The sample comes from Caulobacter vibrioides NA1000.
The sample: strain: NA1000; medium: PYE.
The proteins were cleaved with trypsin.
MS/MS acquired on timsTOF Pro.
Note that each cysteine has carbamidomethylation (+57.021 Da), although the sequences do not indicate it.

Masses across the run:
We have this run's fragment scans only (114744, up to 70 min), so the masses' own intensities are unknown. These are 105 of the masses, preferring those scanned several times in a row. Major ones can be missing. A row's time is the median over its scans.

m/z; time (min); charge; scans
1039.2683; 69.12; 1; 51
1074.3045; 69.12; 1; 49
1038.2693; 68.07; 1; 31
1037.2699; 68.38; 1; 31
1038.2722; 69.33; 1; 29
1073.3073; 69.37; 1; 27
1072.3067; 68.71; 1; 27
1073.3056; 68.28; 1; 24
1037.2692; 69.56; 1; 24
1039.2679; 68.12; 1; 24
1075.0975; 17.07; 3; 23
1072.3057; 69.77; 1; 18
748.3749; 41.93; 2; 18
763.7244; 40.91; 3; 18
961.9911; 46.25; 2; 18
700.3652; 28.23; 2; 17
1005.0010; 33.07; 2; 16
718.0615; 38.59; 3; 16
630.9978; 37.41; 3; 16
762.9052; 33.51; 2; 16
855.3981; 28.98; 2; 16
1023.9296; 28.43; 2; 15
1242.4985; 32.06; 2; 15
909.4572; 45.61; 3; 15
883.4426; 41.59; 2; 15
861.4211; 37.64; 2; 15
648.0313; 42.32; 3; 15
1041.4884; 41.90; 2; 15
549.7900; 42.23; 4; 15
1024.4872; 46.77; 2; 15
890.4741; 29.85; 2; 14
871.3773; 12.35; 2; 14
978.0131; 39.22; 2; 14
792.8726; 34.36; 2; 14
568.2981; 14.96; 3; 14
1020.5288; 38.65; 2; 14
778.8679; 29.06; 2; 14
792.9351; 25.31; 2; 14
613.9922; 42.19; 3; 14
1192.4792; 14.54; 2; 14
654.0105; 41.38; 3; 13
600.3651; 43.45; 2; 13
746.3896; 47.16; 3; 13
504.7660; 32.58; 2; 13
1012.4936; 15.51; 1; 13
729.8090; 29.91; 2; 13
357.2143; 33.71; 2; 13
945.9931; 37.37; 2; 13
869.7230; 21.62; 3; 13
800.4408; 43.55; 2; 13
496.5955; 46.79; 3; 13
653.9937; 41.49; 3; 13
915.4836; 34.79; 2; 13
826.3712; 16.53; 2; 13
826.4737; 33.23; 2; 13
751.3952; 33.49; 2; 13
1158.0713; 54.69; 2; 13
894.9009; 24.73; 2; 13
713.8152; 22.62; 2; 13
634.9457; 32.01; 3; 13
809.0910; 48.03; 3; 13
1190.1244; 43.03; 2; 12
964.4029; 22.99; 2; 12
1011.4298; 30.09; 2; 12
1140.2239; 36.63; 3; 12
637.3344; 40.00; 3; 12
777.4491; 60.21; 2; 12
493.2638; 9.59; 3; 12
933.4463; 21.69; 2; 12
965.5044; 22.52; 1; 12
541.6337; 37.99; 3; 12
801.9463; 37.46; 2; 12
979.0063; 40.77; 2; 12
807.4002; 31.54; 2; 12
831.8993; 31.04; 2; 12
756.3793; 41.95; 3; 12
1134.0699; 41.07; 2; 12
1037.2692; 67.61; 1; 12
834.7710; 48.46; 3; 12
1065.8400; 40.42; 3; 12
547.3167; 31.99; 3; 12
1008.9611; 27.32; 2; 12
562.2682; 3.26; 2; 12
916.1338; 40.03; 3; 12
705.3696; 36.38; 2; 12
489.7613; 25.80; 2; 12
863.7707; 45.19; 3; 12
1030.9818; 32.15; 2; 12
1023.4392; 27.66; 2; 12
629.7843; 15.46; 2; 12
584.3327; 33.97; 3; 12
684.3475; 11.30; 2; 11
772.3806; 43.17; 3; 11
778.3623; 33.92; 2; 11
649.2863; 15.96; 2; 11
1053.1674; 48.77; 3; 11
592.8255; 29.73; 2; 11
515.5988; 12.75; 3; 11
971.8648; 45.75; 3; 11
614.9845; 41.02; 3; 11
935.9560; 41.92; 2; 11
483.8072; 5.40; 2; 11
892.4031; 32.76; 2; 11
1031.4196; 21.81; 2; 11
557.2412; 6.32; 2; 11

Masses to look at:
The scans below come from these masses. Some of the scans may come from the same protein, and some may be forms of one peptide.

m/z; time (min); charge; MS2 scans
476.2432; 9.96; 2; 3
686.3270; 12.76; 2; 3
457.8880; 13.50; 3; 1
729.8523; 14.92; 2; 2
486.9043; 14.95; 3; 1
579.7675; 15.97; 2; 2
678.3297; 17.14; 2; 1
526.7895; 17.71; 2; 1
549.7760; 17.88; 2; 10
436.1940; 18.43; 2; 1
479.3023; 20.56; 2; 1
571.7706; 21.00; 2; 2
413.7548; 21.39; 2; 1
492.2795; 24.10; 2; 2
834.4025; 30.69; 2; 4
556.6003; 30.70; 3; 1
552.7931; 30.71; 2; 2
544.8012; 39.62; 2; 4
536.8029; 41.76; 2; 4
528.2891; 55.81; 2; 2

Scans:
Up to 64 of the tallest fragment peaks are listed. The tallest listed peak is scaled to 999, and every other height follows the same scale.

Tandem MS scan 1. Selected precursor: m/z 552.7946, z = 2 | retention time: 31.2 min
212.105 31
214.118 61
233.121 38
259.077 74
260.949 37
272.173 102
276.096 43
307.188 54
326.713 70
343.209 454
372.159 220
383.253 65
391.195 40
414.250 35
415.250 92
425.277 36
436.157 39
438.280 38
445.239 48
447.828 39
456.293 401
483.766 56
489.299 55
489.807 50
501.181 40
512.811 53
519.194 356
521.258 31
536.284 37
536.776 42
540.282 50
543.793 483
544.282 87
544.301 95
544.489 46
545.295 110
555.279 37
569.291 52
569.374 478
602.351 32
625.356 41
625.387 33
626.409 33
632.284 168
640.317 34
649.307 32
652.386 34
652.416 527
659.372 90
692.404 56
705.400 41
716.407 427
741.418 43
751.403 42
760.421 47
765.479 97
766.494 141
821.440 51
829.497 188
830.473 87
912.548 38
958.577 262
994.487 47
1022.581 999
Candidates:
* QM(ox)IM(ox)ILAPR - 90%
From: Translation initiation factor IF-3 (infC, B8H312)
Annotated peaks:
- b2-CH4SO, 212.11
- b2-NH3, 259.08
- y2, 272.17
- b2, 276.10
- y3, 343.21
- b3-NH3, 372.16
- y7-CH4SO^2, 383.25
- y7^2, 415.25
- y4-H2O, 438.28
- y4, 456.29
- b4-NH3, 519.19
- parent-H2O^2, 543.79
- parent-NH3^2, 544.28
- y5, 569.37
- b5-NH3, 632.28
- b5, 649.31
- y6-CH4SO, 652.42
- y6, 716.41
- y7, 829.50

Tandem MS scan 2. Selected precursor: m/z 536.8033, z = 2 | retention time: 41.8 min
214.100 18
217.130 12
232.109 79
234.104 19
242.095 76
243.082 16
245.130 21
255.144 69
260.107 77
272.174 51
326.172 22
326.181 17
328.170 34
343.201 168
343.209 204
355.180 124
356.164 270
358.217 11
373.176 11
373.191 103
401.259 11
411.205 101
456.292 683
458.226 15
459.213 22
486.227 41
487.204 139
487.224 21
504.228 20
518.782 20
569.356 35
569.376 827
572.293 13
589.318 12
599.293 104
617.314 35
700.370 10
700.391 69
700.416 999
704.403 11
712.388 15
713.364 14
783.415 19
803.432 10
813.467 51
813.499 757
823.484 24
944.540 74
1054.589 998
Compared with scan 1, the neutral mass is about 31.98 Da lighter. The peaks in common include that scan's y2, y3, y4 and y5. Shifted by that mass: that scan's b5 to 617.31.
Candidates:
* QMIMILAPR - 99%
From: Translation initiation factor IF-3 (infC, B8H312)
Annotated peaks:
- a2, 232.11
- b2-H2O, 242.10
- b2-NH3, 243.08
- int MI, 245.13
- y2-NH3, 255.14
- b2, 260.11
- y2, 272.17
- y3-NH3, 326.18
- y3, 343.21
- b3-H2O, 355.18
- b3-NH3, 356.16
- int IMI, 358.22
- b3, 373.19
- y4, 456.29
- b4-NH3, 487.20
- b4, 504.23
- y5, 569.38
- a5, 589.32
- b5, 617.31
- y6, 700.42
- b6-H2O, 712.39
- y7, 813.50
- y8, 944.54

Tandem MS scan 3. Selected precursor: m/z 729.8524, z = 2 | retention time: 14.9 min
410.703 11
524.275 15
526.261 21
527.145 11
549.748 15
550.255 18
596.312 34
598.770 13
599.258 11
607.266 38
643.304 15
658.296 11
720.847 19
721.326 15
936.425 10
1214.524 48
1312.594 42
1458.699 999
Candidates:
* RPNIDSHDYDVK - 90%
From: Translation initiation factor IF-3 (infC, B8H312)
Annotated peaks:
- b7^2, 410.70
- y4, 524.28
- b9^2, 549.75
- b9^2 M+1, 550.26
- b5, 596.31
- b10^2, 607.27
- parent-H2O^2, 720.85
- parent-NH3^2, 721.33
- b11, 1312.59
- parent, 1458.70

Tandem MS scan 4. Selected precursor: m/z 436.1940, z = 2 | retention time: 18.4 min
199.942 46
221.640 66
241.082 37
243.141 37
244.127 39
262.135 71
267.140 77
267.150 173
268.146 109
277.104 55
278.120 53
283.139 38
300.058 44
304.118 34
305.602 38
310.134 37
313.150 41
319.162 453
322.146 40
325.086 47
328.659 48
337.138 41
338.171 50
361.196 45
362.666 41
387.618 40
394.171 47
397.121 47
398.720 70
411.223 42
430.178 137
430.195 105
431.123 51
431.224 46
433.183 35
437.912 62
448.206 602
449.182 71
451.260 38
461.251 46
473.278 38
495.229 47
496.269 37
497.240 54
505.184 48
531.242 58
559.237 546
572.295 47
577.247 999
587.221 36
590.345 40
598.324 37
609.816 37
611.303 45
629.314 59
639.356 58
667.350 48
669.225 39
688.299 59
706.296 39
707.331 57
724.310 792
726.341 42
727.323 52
Candidates:
* FFEEGDK - 99%
From: Translation initiation factor IF-3 (infC, B8H312)
Annotated peaks:
- y2-H2O, 244.13
- y2, 262.14
- a2, 267.15
- y3, 319.16
- y6^2, 362.67
- y4-H2O, 430.20
- y4, 448.21
- y5-H2O, 559.24
- y5, 577.25
- y6-H2O, 706.30
- y6, 724.31

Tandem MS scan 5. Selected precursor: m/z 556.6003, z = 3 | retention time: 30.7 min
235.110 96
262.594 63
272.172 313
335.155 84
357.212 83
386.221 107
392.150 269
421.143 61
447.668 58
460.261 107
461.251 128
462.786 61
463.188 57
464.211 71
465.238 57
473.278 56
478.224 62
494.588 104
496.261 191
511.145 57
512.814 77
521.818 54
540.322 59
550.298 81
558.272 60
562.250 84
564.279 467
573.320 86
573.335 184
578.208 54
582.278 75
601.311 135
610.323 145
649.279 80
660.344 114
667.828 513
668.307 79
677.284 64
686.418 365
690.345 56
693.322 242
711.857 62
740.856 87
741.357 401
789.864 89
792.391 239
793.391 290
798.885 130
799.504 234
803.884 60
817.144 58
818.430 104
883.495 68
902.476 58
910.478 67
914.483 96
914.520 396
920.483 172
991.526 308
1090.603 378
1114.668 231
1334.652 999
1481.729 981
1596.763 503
Candidates:
* ADFDEVAKVEYEPR - 99%
From: Translation initiation factor IF-3 (infC, B8H312)
Annotated peaks:
- y2, 272.17
- int KVE, 357.21
- y8^2, 496.26
- y4, 564.28
- b5, 578.21
- y10-H2O^2, 601.31
- y10^2, 610.32
- y11^2, 667.83
- b6, 677.28
- y5, 693.32
- y12^2, 741.36
- y13-H2O^2, 789.86
- y6, 792.39
- y13^2, 798.89
- y7-H2O, 902.48
- y7, 920.48
- y8, 991.53
- y9, 1090.60
- y11, 1334.65
- y12, 1481.73
- y13, 1596.76

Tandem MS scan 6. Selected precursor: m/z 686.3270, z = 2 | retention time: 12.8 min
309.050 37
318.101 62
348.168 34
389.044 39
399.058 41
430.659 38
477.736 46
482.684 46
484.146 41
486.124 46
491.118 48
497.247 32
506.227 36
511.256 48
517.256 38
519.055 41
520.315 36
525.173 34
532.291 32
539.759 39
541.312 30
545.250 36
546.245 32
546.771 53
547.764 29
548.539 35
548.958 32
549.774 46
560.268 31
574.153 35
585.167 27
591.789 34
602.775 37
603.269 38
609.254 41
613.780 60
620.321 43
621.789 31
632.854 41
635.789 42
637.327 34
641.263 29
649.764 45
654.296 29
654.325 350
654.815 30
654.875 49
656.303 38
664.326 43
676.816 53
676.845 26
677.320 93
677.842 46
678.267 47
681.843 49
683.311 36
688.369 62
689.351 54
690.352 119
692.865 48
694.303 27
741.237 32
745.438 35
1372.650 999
Candidates:
* GREMAHPELGM(ox)K - 90%
From: Translation initiation factor IF-3 (infC, B8H312)
Annotated peaks:
- b9^2, 511.26
- a5, 517.26
- b10^2, 539.76
- b5, 545.25
- parent-H2O^2, 677.32
- y6, 690.35

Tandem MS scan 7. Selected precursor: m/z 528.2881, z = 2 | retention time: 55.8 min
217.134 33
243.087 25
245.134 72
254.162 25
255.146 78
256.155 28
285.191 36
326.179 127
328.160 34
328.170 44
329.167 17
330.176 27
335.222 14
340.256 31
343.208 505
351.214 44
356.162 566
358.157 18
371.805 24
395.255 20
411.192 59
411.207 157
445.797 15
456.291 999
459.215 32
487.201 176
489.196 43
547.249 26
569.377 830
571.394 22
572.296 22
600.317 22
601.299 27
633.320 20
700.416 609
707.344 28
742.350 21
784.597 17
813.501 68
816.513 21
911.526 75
Against scan 2, the neutral mass is about 17.03 Da lighter. Shared peaks include scan 2's y3, y4, y5, y6 and y7. Moved by the same mass: scan 2's b3 to 356.16, b4 to 487.20.
Candidates:
* (pyro)-QMIMILAPR - 99%
From: Translation initiation factor IF-3 (infC, B8H312)
Annotated peaks:
- y2-H2O, 254.16
- y2-NH3, 255.15
- y5^2, 285.19
- y3-NH3, 326.18
- a3, 328.17
- y3, 343.21
- b3, 356.16
- y4, 456.29
- b4, 487.20
- y5, 569.38
- y6, 700.42
- y7, 813.50

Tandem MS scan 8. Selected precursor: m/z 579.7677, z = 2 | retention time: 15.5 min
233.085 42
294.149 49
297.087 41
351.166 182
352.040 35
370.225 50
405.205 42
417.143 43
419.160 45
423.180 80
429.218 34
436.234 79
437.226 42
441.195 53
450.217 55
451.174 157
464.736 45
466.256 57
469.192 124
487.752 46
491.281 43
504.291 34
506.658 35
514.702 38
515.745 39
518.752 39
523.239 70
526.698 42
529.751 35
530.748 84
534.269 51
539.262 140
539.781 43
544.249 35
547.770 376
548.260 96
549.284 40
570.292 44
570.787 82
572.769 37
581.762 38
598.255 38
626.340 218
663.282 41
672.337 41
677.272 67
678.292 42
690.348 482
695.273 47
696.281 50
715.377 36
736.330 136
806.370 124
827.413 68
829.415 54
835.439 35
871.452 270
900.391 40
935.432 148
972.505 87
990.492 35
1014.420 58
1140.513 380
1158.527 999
Candidates:
* EMAHPELGM(ox)K - 99%
From: Translation initiation factor IF-3 (infC, B8H312)
Annotated peaks:
- y2, 294.15
- y3, 351.17
- y7-H2O^2, 405.21
- a4, 441.20
- b4-H2O, 451.17
- b4, 469.19
- parent-CH4SO^2, 547.77
- y6-H2O, 672.34
- b6-H2O, 677.27
- y6, 690.35
- b6, 695.27
- y7, 827.41
- parent, 1158.53

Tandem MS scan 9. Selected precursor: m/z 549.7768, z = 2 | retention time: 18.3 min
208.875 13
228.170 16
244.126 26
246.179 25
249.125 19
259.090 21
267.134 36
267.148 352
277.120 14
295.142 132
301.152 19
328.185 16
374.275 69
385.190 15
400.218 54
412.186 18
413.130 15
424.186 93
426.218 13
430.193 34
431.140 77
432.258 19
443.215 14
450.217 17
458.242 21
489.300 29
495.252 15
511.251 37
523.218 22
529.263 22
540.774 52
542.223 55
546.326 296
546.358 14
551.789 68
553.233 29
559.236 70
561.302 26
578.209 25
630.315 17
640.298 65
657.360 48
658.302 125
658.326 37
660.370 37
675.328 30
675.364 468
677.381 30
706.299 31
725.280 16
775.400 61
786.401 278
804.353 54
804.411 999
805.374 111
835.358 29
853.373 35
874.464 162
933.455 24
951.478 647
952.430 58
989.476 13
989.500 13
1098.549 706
Relative to scan 4, the neutral mass is about 227.17 Da heavier. Shifted by that mass: that scan's y2 to 489.30 (y4 here), y3 to 546.33 (y5 here), y4 to 675.36 (y6 here), y5 to 804.41 (y7 here), y6 to 951.48 (y8 here).
Candidates:
* FFEEGDKVK - 99%
From: Translation initiation factor IF-3 (infC, B8H312)
Annotated peaks:
- y2-H2O, 228.17
- y2, 246.18
- int FE-CO, 249.13
- int EE, 259.09
- a2, 267.15
- int FE, 277.12
- b2, 295.14
- int GDK, 301.15
- y3, 374.28
- int GDKV, 400.22
- b3, 424.19
- int EGDK, 430.19
- int EEGD, 431.14
- y4, 489.30
- parent-H2O^2, 540.77
- y5, 546.33
- b4, 553.23
- y6-H2O, 657.36
- y6, 675.36
- b6, 725.28
- y7-H2O, 786.40
- y7, 804.41
- b7-H2O, 835.36
- b7, 853.37
- y8-H2O, 933.46
- y8, 951.48
- b8, 952.43
- parent, 1098.55

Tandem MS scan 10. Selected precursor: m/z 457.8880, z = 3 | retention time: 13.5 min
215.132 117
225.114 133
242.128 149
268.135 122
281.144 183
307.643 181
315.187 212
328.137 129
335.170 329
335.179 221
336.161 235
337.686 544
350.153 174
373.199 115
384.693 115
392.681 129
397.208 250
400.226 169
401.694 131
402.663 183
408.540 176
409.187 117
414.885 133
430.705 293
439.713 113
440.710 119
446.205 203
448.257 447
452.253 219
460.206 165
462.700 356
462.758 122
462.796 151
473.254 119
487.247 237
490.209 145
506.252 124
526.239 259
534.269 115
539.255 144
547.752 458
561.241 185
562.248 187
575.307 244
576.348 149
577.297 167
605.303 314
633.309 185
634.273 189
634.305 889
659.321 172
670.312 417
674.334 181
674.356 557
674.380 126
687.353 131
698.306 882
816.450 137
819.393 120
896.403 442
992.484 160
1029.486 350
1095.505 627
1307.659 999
Candidates:
* GREM(ox)AHPELGMK - 99%
From: Translation initiation factor IF-3 (infC, B8H312)
Annotated peaks:
- y3, 335.18
- y6^2, 337.69
- y7-H2O^2, 397.21
- y4, 448.26
- b8^2, 462.70
- b4, 490.21
- b10^2, 547.75
- b5, 561.24
- y5, 577.30
- b6-CH4SO, 634.31
- a6, 670.31
- y6, 674.36
- b6, 698.31
- y9, 1029.49

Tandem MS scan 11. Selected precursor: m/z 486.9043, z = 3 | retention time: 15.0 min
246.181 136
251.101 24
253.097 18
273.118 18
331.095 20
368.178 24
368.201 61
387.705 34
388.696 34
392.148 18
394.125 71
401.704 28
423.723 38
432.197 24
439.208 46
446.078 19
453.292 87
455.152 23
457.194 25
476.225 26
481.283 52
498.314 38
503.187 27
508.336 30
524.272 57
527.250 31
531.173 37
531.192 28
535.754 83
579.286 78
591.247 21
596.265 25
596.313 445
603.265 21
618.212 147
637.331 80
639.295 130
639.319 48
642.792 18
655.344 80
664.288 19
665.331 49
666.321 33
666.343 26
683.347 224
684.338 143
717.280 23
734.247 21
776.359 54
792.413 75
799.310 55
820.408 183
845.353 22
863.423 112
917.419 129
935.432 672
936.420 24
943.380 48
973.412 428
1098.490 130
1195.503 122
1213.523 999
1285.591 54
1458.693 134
Candidates:
* RPNIDSHDYDVK - 99%
From: Translation initiation factor IF-3 (infC, B8H312)
Annotated peaks:
- y2, 246.18
- b3, 368.20
- int DYD, 394.13
- b7-H2O^2, 401.70
- y7^2, 432.20
- a4, 453.29
- int DSHD, 455.15
- b4, 481.28
- int SHDY, 503.19
- y4, 524.27
- b5-NH3, 579.29
- b5, 596.31
- y10^2, 603.27
- y5, 639.30
- y11-H2O^2, 642.79
- b6-H2O, 665.33
- b6-NH3, 666.32
- b6, 683.35
- y6, 776.36
- a7, 792.41
- b7, 820.41
- b8-H2O, 917.42
- b8, 935.43
- b9, 1098.49
- b10-H2O, 1195.50
- b10, 1213.52
- y11-NH3, 1285.59
- parent, 1458.69

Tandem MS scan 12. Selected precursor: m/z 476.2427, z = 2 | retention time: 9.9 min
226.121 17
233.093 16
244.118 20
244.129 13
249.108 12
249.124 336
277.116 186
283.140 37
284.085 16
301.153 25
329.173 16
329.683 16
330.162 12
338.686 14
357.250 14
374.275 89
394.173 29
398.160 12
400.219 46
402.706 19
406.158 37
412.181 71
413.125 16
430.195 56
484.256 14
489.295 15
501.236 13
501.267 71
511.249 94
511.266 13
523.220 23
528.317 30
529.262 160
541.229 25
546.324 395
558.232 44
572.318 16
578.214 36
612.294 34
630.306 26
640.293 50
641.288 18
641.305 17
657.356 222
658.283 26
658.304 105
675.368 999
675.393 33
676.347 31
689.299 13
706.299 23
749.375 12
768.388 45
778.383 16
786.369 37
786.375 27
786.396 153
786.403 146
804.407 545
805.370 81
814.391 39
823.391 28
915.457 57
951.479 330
Relative to scan 9, this peptide measures about 147.07 Da lighter. The peaks in common include scan 9's y3, y4, y5, y6 and y7. Shifted by that mass: scan 9's b3 to 277.12 (b2 here), b4 to 406.16 (b3 here), b6 to 578.21 (b5 here), b7 to 706.30 (b6 here), b8 to 805.37 (b7 here).
Candidates:
* FEEGDKVK - 99%
From: Translation initiation factor IF-3 (infC, B8H312)
Annotated peaks:
- int DK, 244.13
- a2, 249.12
- b2, 277.12
- y3-NH3, 357.25
- y3, 374.28
- int GDKV, 400.22
- y7^2, 402.71
- b3, 406.16
- int EGDK, 430.20
- y4, 489.30
- y5-H2O, 528.32
- y5, 546.32
- b5, 578.21
- y6-H2O, 657.36
- y6, 675.37
- b6, 706.30
- y7-H2O, 786.40
- y7, 804.41
- b7, 805.37
- parent, 951.48

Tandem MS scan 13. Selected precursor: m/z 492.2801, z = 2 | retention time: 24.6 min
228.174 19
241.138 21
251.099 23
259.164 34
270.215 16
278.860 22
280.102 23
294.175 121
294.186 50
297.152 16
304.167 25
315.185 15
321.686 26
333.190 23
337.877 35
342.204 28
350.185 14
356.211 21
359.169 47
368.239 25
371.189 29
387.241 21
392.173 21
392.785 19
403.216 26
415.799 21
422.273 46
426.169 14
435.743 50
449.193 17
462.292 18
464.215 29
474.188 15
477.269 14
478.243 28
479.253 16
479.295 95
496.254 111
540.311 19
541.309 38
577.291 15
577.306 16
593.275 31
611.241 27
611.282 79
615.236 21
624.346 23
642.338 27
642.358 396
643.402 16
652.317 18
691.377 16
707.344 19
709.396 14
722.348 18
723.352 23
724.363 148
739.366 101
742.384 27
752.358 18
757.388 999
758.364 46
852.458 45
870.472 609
Candidates:
* ILDYGKFK - 99%
From: Translation initiation factor IF-3 (infC, B8H312)
Annotated peaks:
- y2, 294.19
- y5^2, 321.69
- int GKF, 333.19
- b3, 342.20
- y3, 422.27
- y7^2, 435.74
- int DYGK, 464.22
- y4, 479.30
- int YGKF, 496.25
- y5, 642.36
- y6-H2O, 739.37
- y6, 757.39
- y7-H2O, 852.46
- y7, 870.47

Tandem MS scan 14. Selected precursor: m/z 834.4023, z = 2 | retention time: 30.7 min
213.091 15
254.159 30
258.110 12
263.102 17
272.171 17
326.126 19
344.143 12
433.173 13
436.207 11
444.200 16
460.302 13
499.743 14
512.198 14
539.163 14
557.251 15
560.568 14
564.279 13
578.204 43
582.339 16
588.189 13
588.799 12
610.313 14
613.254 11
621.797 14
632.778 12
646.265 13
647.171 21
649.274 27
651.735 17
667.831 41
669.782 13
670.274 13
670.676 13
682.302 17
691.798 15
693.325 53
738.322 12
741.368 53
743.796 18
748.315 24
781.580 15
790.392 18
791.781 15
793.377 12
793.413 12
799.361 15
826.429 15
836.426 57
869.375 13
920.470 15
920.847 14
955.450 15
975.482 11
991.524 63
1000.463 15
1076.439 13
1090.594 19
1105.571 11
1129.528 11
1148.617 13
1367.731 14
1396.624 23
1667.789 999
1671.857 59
Same neutral mass as scan 5, at another charge and at about the same time. Shared peaks include scan 5's y4, y5, y7, y8, y9, y10^2, y11^2 and y12^2.
Candidates:
* ADFDEVAKVEYEPR - 99%
From: Translation initiation factor IF-3 (infC, B8H312)
Annotated peaks:
- y2-H2O, 254.16
- y2, 272.17
- y4, 564.28
- b5, 578.20
- y10^2, 610.31
- y11^2, 667.83
- y5, 693.33
- y12^2, 741.37
- b7, 748.32
- y7, 920.47
- b9, 975.48
- y8, 991.52
- y9, 1090.59
- b12, 1396.62
- parent, 1667.79

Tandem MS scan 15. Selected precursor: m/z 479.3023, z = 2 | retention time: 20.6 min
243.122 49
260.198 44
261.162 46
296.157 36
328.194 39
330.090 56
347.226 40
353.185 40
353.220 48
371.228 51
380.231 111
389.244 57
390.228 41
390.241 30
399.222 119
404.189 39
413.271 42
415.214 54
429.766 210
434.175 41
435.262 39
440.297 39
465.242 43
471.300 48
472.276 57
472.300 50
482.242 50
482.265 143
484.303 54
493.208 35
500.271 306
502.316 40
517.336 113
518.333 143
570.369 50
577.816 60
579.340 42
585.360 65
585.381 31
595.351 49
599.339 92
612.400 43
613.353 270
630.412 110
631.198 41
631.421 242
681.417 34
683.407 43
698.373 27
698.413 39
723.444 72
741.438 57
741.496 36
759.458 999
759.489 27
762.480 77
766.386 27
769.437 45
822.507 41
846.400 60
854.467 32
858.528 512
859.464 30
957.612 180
Candidates:
* VVELKEIK - 99%
From: Translation initiation factor IF-3 (infC, B8H312)
Annotated peaks:
- y2, 260.20
- y3-H2O, 371.23
- y6^2, 380.23
- y3, 389.24
- y7^2, 429.77
- int ELKE, 500.27
- y4, 517.34
- y5-H2O, 612.40
- y5, 630.41
- b6, 698.41
- y6-H2O, 741.44
- y6, 759.46
- y7, 858.53

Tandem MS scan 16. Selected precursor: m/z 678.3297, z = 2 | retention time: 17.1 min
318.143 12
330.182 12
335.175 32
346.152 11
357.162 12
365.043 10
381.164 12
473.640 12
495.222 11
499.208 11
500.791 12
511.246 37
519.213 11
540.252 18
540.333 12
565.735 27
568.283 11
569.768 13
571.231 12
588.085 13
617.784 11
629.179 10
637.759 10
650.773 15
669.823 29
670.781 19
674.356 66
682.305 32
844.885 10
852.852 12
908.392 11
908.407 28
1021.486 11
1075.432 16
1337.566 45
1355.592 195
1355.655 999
Against scan 10, this peptide measures about 16.00 Da lighter. The peaks in common include that scan's y3 and y6. Shifted by that mass: that scan's b6 to 682.31.
Candidates:
* GREMAHPELGMK - 90%
From: Translation initiation factor IF-3 (infC, B8H312)
Annotated peaks:
- y3-NH3, 318.14
- y3, 335.18
- b9^2, 511.25
- parent-NH3^2, 669.82
- y6, 674.36
- b6, 682.31
- b8, 908.41
- b9, 1021.49
- parent, 1355.66

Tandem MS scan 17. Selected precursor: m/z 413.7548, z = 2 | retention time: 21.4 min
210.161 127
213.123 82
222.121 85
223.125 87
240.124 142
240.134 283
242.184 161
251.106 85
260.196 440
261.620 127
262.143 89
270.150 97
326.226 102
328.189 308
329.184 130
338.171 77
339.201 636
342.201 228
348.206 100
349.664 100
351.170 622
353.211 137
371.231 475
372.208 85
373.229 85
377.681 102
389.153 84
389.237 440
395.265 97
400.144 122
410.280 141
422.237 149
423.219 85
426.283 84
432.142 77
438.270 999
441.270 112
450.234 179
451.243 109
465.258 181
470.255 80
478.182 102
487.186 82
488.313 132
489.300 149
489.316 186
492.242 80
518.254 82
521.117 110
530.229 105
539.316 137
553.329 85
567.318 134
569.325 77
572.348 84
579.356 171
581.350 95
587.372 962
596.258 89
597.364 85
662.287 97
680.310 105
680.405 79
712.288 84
Candidates:
* (pyro)-QKVVELK - 99%
From: Translation initiation factor IF-3 (infC, B8H312)
Annotated peaks:
- b2-H2O, 222.12
- b2, 240.13
- y2-H2O, 242.18
- y2, 260.20
- int VVE, 328.19
- b3, 339.20
- int VEL, 342.20
- y3-H2O, 371.23
- y3-NH3, 372.21
- y3, 389.24
- b4, 438.27
- int VVEL, 441.27
- y4, 488.31
- a5, 539.32
- b5, 567.32
- y5, 587.37
- b6, 680.41

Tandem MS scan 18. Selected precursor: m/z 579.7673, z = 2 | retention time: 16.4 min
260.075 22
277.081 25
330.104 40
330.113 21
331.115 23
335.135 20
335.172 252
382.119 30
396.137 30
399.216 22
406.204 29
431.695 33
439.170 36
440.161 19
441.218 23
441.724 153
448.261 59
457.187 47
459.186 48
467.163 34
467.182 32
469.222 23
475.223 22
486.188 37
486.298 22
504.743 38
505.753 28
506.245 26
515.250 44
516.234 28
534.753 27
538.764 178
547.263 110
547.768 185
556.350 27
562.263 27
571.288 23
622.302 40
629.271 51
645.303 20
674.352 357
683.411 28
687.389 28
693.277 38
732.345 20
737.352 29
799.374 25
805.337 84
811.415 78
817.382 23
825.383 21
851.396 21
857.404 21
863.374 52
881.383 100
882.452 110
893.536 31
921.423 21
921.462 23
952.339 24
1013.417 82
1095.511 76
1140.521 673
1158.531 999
Against scan 10, the neutral mass is about 213.12 Da lighter. Recurring here: scan 10's y3, y4 and y6. Moved by the same mass: that scan's b4 to 277.08 (b2 here).
Candidates:
* EM(ox)AHPELGMK - 99%
From: Translation initiation factor IF-3 (infC, B8H312)
Annotated peaks:
- b2, 277.08
- b3-H2O, 330.11
- y3, 335.17
- y7^2, 406.20
- y8^2, 441.72
- y4, 448.26
- b4-H2O, 467.16
- y9-H2O^2, 506.25
- y9^2, 515.25
- parent-CH4SO^2, 547.77
- y6, 674.35
- b6-H2O, 693.28
- y7, 811.42
- b8-CH4SO, 817.38
- b8-H2O, 863.37
- b8, 881.38
- y8, 882.45
- parent, 1158.53

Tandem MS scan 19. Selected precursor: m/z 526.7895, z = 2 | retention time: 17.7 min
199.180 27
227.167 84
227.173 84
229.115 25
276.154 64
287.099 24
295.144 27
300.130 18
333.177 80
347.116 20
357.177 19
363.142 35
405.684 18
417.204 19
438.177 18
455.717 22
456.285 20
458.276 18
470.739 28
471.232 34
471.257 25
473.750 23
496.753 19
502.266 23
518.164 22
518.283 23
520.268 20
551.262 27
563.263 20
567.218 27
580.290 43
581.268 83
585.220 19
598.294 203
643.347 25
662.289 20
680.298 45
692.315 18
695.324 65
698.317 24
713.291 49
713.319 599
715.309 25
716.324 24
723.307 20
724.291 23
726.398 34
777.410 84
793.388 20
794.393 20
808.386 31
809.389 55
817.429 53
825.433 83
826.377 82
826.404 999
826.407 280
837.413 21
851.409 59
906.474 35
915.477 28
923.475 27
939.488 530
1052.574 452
Candidates:
* LLIDQHGEK - 99%
From: Translation initiation factor IF-3 (infC, B8H312)
Annotated peaks:
- a2, 199.18
- b2, 227.17
- y2, 276.15
- y3, 333.18
- int IDQ, 357.18
- parent-NH3^2, 518.28
- y5-H2O, 580.29
- y5-NH3, 581.27
- y5, 598.29
- y6, 713.32
- y7-H2O, 808.39
- y7, 826.41
- b8, 906.47
- y8, 939.49
- parent, 1052.57

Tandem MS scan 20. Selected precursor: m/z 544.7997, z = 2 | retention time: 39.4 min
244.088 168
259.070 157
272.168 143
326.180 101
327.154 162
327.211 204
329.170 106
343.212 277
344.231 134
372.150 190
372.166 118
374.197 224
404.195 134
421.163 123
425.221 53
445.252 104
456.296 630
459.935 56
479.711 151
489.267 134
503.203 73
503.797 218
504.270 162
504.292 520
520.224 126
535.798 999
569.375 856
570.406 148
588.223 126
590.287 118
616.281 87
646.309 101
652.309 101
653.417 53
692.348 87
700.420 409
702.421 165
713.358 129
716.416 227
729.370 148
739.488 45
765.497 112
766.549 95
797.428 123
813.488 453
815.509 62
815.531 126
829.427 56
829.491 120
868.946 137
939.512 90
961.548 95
Relative to scan 1, the neutral mass is about 15.99 Da lighter. Recurring here: that scan's y2, y3, y4 and y5. Moved by the same mass: scan 1's y6 to 700.42, y7 to 813.49.
Candidates:
* QM(ox)IMILAPR - 95%
From: Translation initiation factor IF-3 (infC, B8H312)
Annotated peaks:
- b2-NH3, 259.07
- y2, 272.17
- y3-NH3, 326.18
- y3, 343.21
- b3-NH3, 372.17
- y4, 456.30
- b4-NH3, 503.20
- b4, 520.22
- parent-H2O^2, 535.80
- y5, 569.38
- b5-NH3, 616.28
- y6, 700.42
- b6-NH3, 729.37
- y7, 813.49

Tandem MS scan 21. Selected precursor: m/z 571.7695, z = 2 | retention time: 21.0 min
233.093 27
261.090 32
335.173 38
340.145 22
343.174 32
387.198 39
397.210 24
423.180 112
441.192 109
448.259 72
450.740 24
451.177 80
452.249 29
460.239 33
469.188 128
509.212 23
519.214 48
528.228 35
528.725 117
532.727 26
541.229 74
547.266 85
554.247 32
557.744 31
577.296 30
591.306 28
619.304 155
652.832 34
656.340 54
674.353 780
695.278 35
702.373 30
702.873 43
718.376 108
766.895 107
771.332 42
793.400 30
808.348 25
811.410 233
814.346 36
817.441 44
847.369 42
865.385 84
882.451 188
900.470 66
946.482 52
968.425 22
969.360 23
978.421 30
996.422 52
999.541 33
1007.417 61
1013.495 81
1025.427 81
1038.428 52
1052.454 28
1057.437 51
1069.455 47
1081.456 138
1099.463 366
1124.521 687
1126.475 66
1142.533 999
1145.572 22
Relative to scan 18, the neutral mass is about 16.00 Da lighter. Recurring here: that scan's y3, y4, y6, y7 and y8. Moved by the same mass: scan 18's b2 to 261.09, b8 to 865.39.
Candidates:
* EMAHPELGMK - 99%
From: Translation initiation factor IF-3 (infC, B8H312)
Annotated peaks:
- a2, 233.09
- b2, 261.09
- y3, 335.17
- int MAH, 340.15
- y7-H2O^2, 397.21
- a4, 441.19
- y4, 448.26
- b4-H2O, 451.18
- b4, 469.19
- y5, 577.30
- y6-H2O, 656.34
- y6, 674.35
- b6, 695.28
- y7-H2O, 793.40
- y7, 811.41
- b8-H2O, 847.37
- b8, 865.39
- y8, 882.45
- a9, 968.43
- b9-H2O, 978.42
- b9, 996.42
- y9, 1013.50
- parent, 1142.53

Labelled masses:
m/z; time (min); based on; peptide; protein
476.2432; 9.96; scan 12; FEEGDKVK; infC
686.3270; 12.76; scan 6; GREMAHPELGM(ox)K; infC
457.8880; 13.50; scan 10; GREM(ox)AHPELGMK; infC
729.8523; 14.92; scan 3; RPNIDSHDYDVK; infC
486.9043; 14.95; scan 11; RPNIDSHDYDVK; infC
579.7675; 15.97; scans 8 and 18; EM(ox)AHPELGMK; infC
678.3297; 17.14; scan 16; GREMAHPELGMK; infC
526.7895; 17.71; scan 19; LLIDQHGEK; infC
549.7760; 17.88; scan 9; FFEEGDKVK; infC
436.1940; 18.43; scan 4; FFEEGDK; infC
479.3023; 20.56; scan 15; VVELKEIK; infC
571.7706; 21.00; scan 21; EMAHPELGMK; infC
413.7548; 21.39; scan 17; (pyro)-QKVVELK; infC
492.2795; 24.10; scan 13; ILDYGKFK; infC
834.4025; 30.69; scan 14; ADFDEVAKVEYEPR; infC
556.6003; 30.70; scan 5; ADFDEVAKVEYEPR; infC
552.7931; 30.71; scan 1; QM(ox)IM(ox)ILAPR; infC
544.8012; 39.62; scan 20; QM(ox)IMILAPR; infC
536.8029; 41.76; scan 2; QMIMILAPR; infC
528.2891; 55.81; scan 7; (pyro)-QMIMILAPR; infC

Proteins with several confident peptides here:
- Scans 1, 2, 3, 4, 5, 6, 7, 8, 9, 10, 11, 12, 13, 14, 15, 16, 17, 18, 19, 20 and 21: 12 peptides of Translation initiation factor IF-3 (infC, B8H312). These scans cover residues 22-30, 64-71, 85-94, 96-107, 114-122, 129-140, 147-160 and 165-173 of its 173 residues.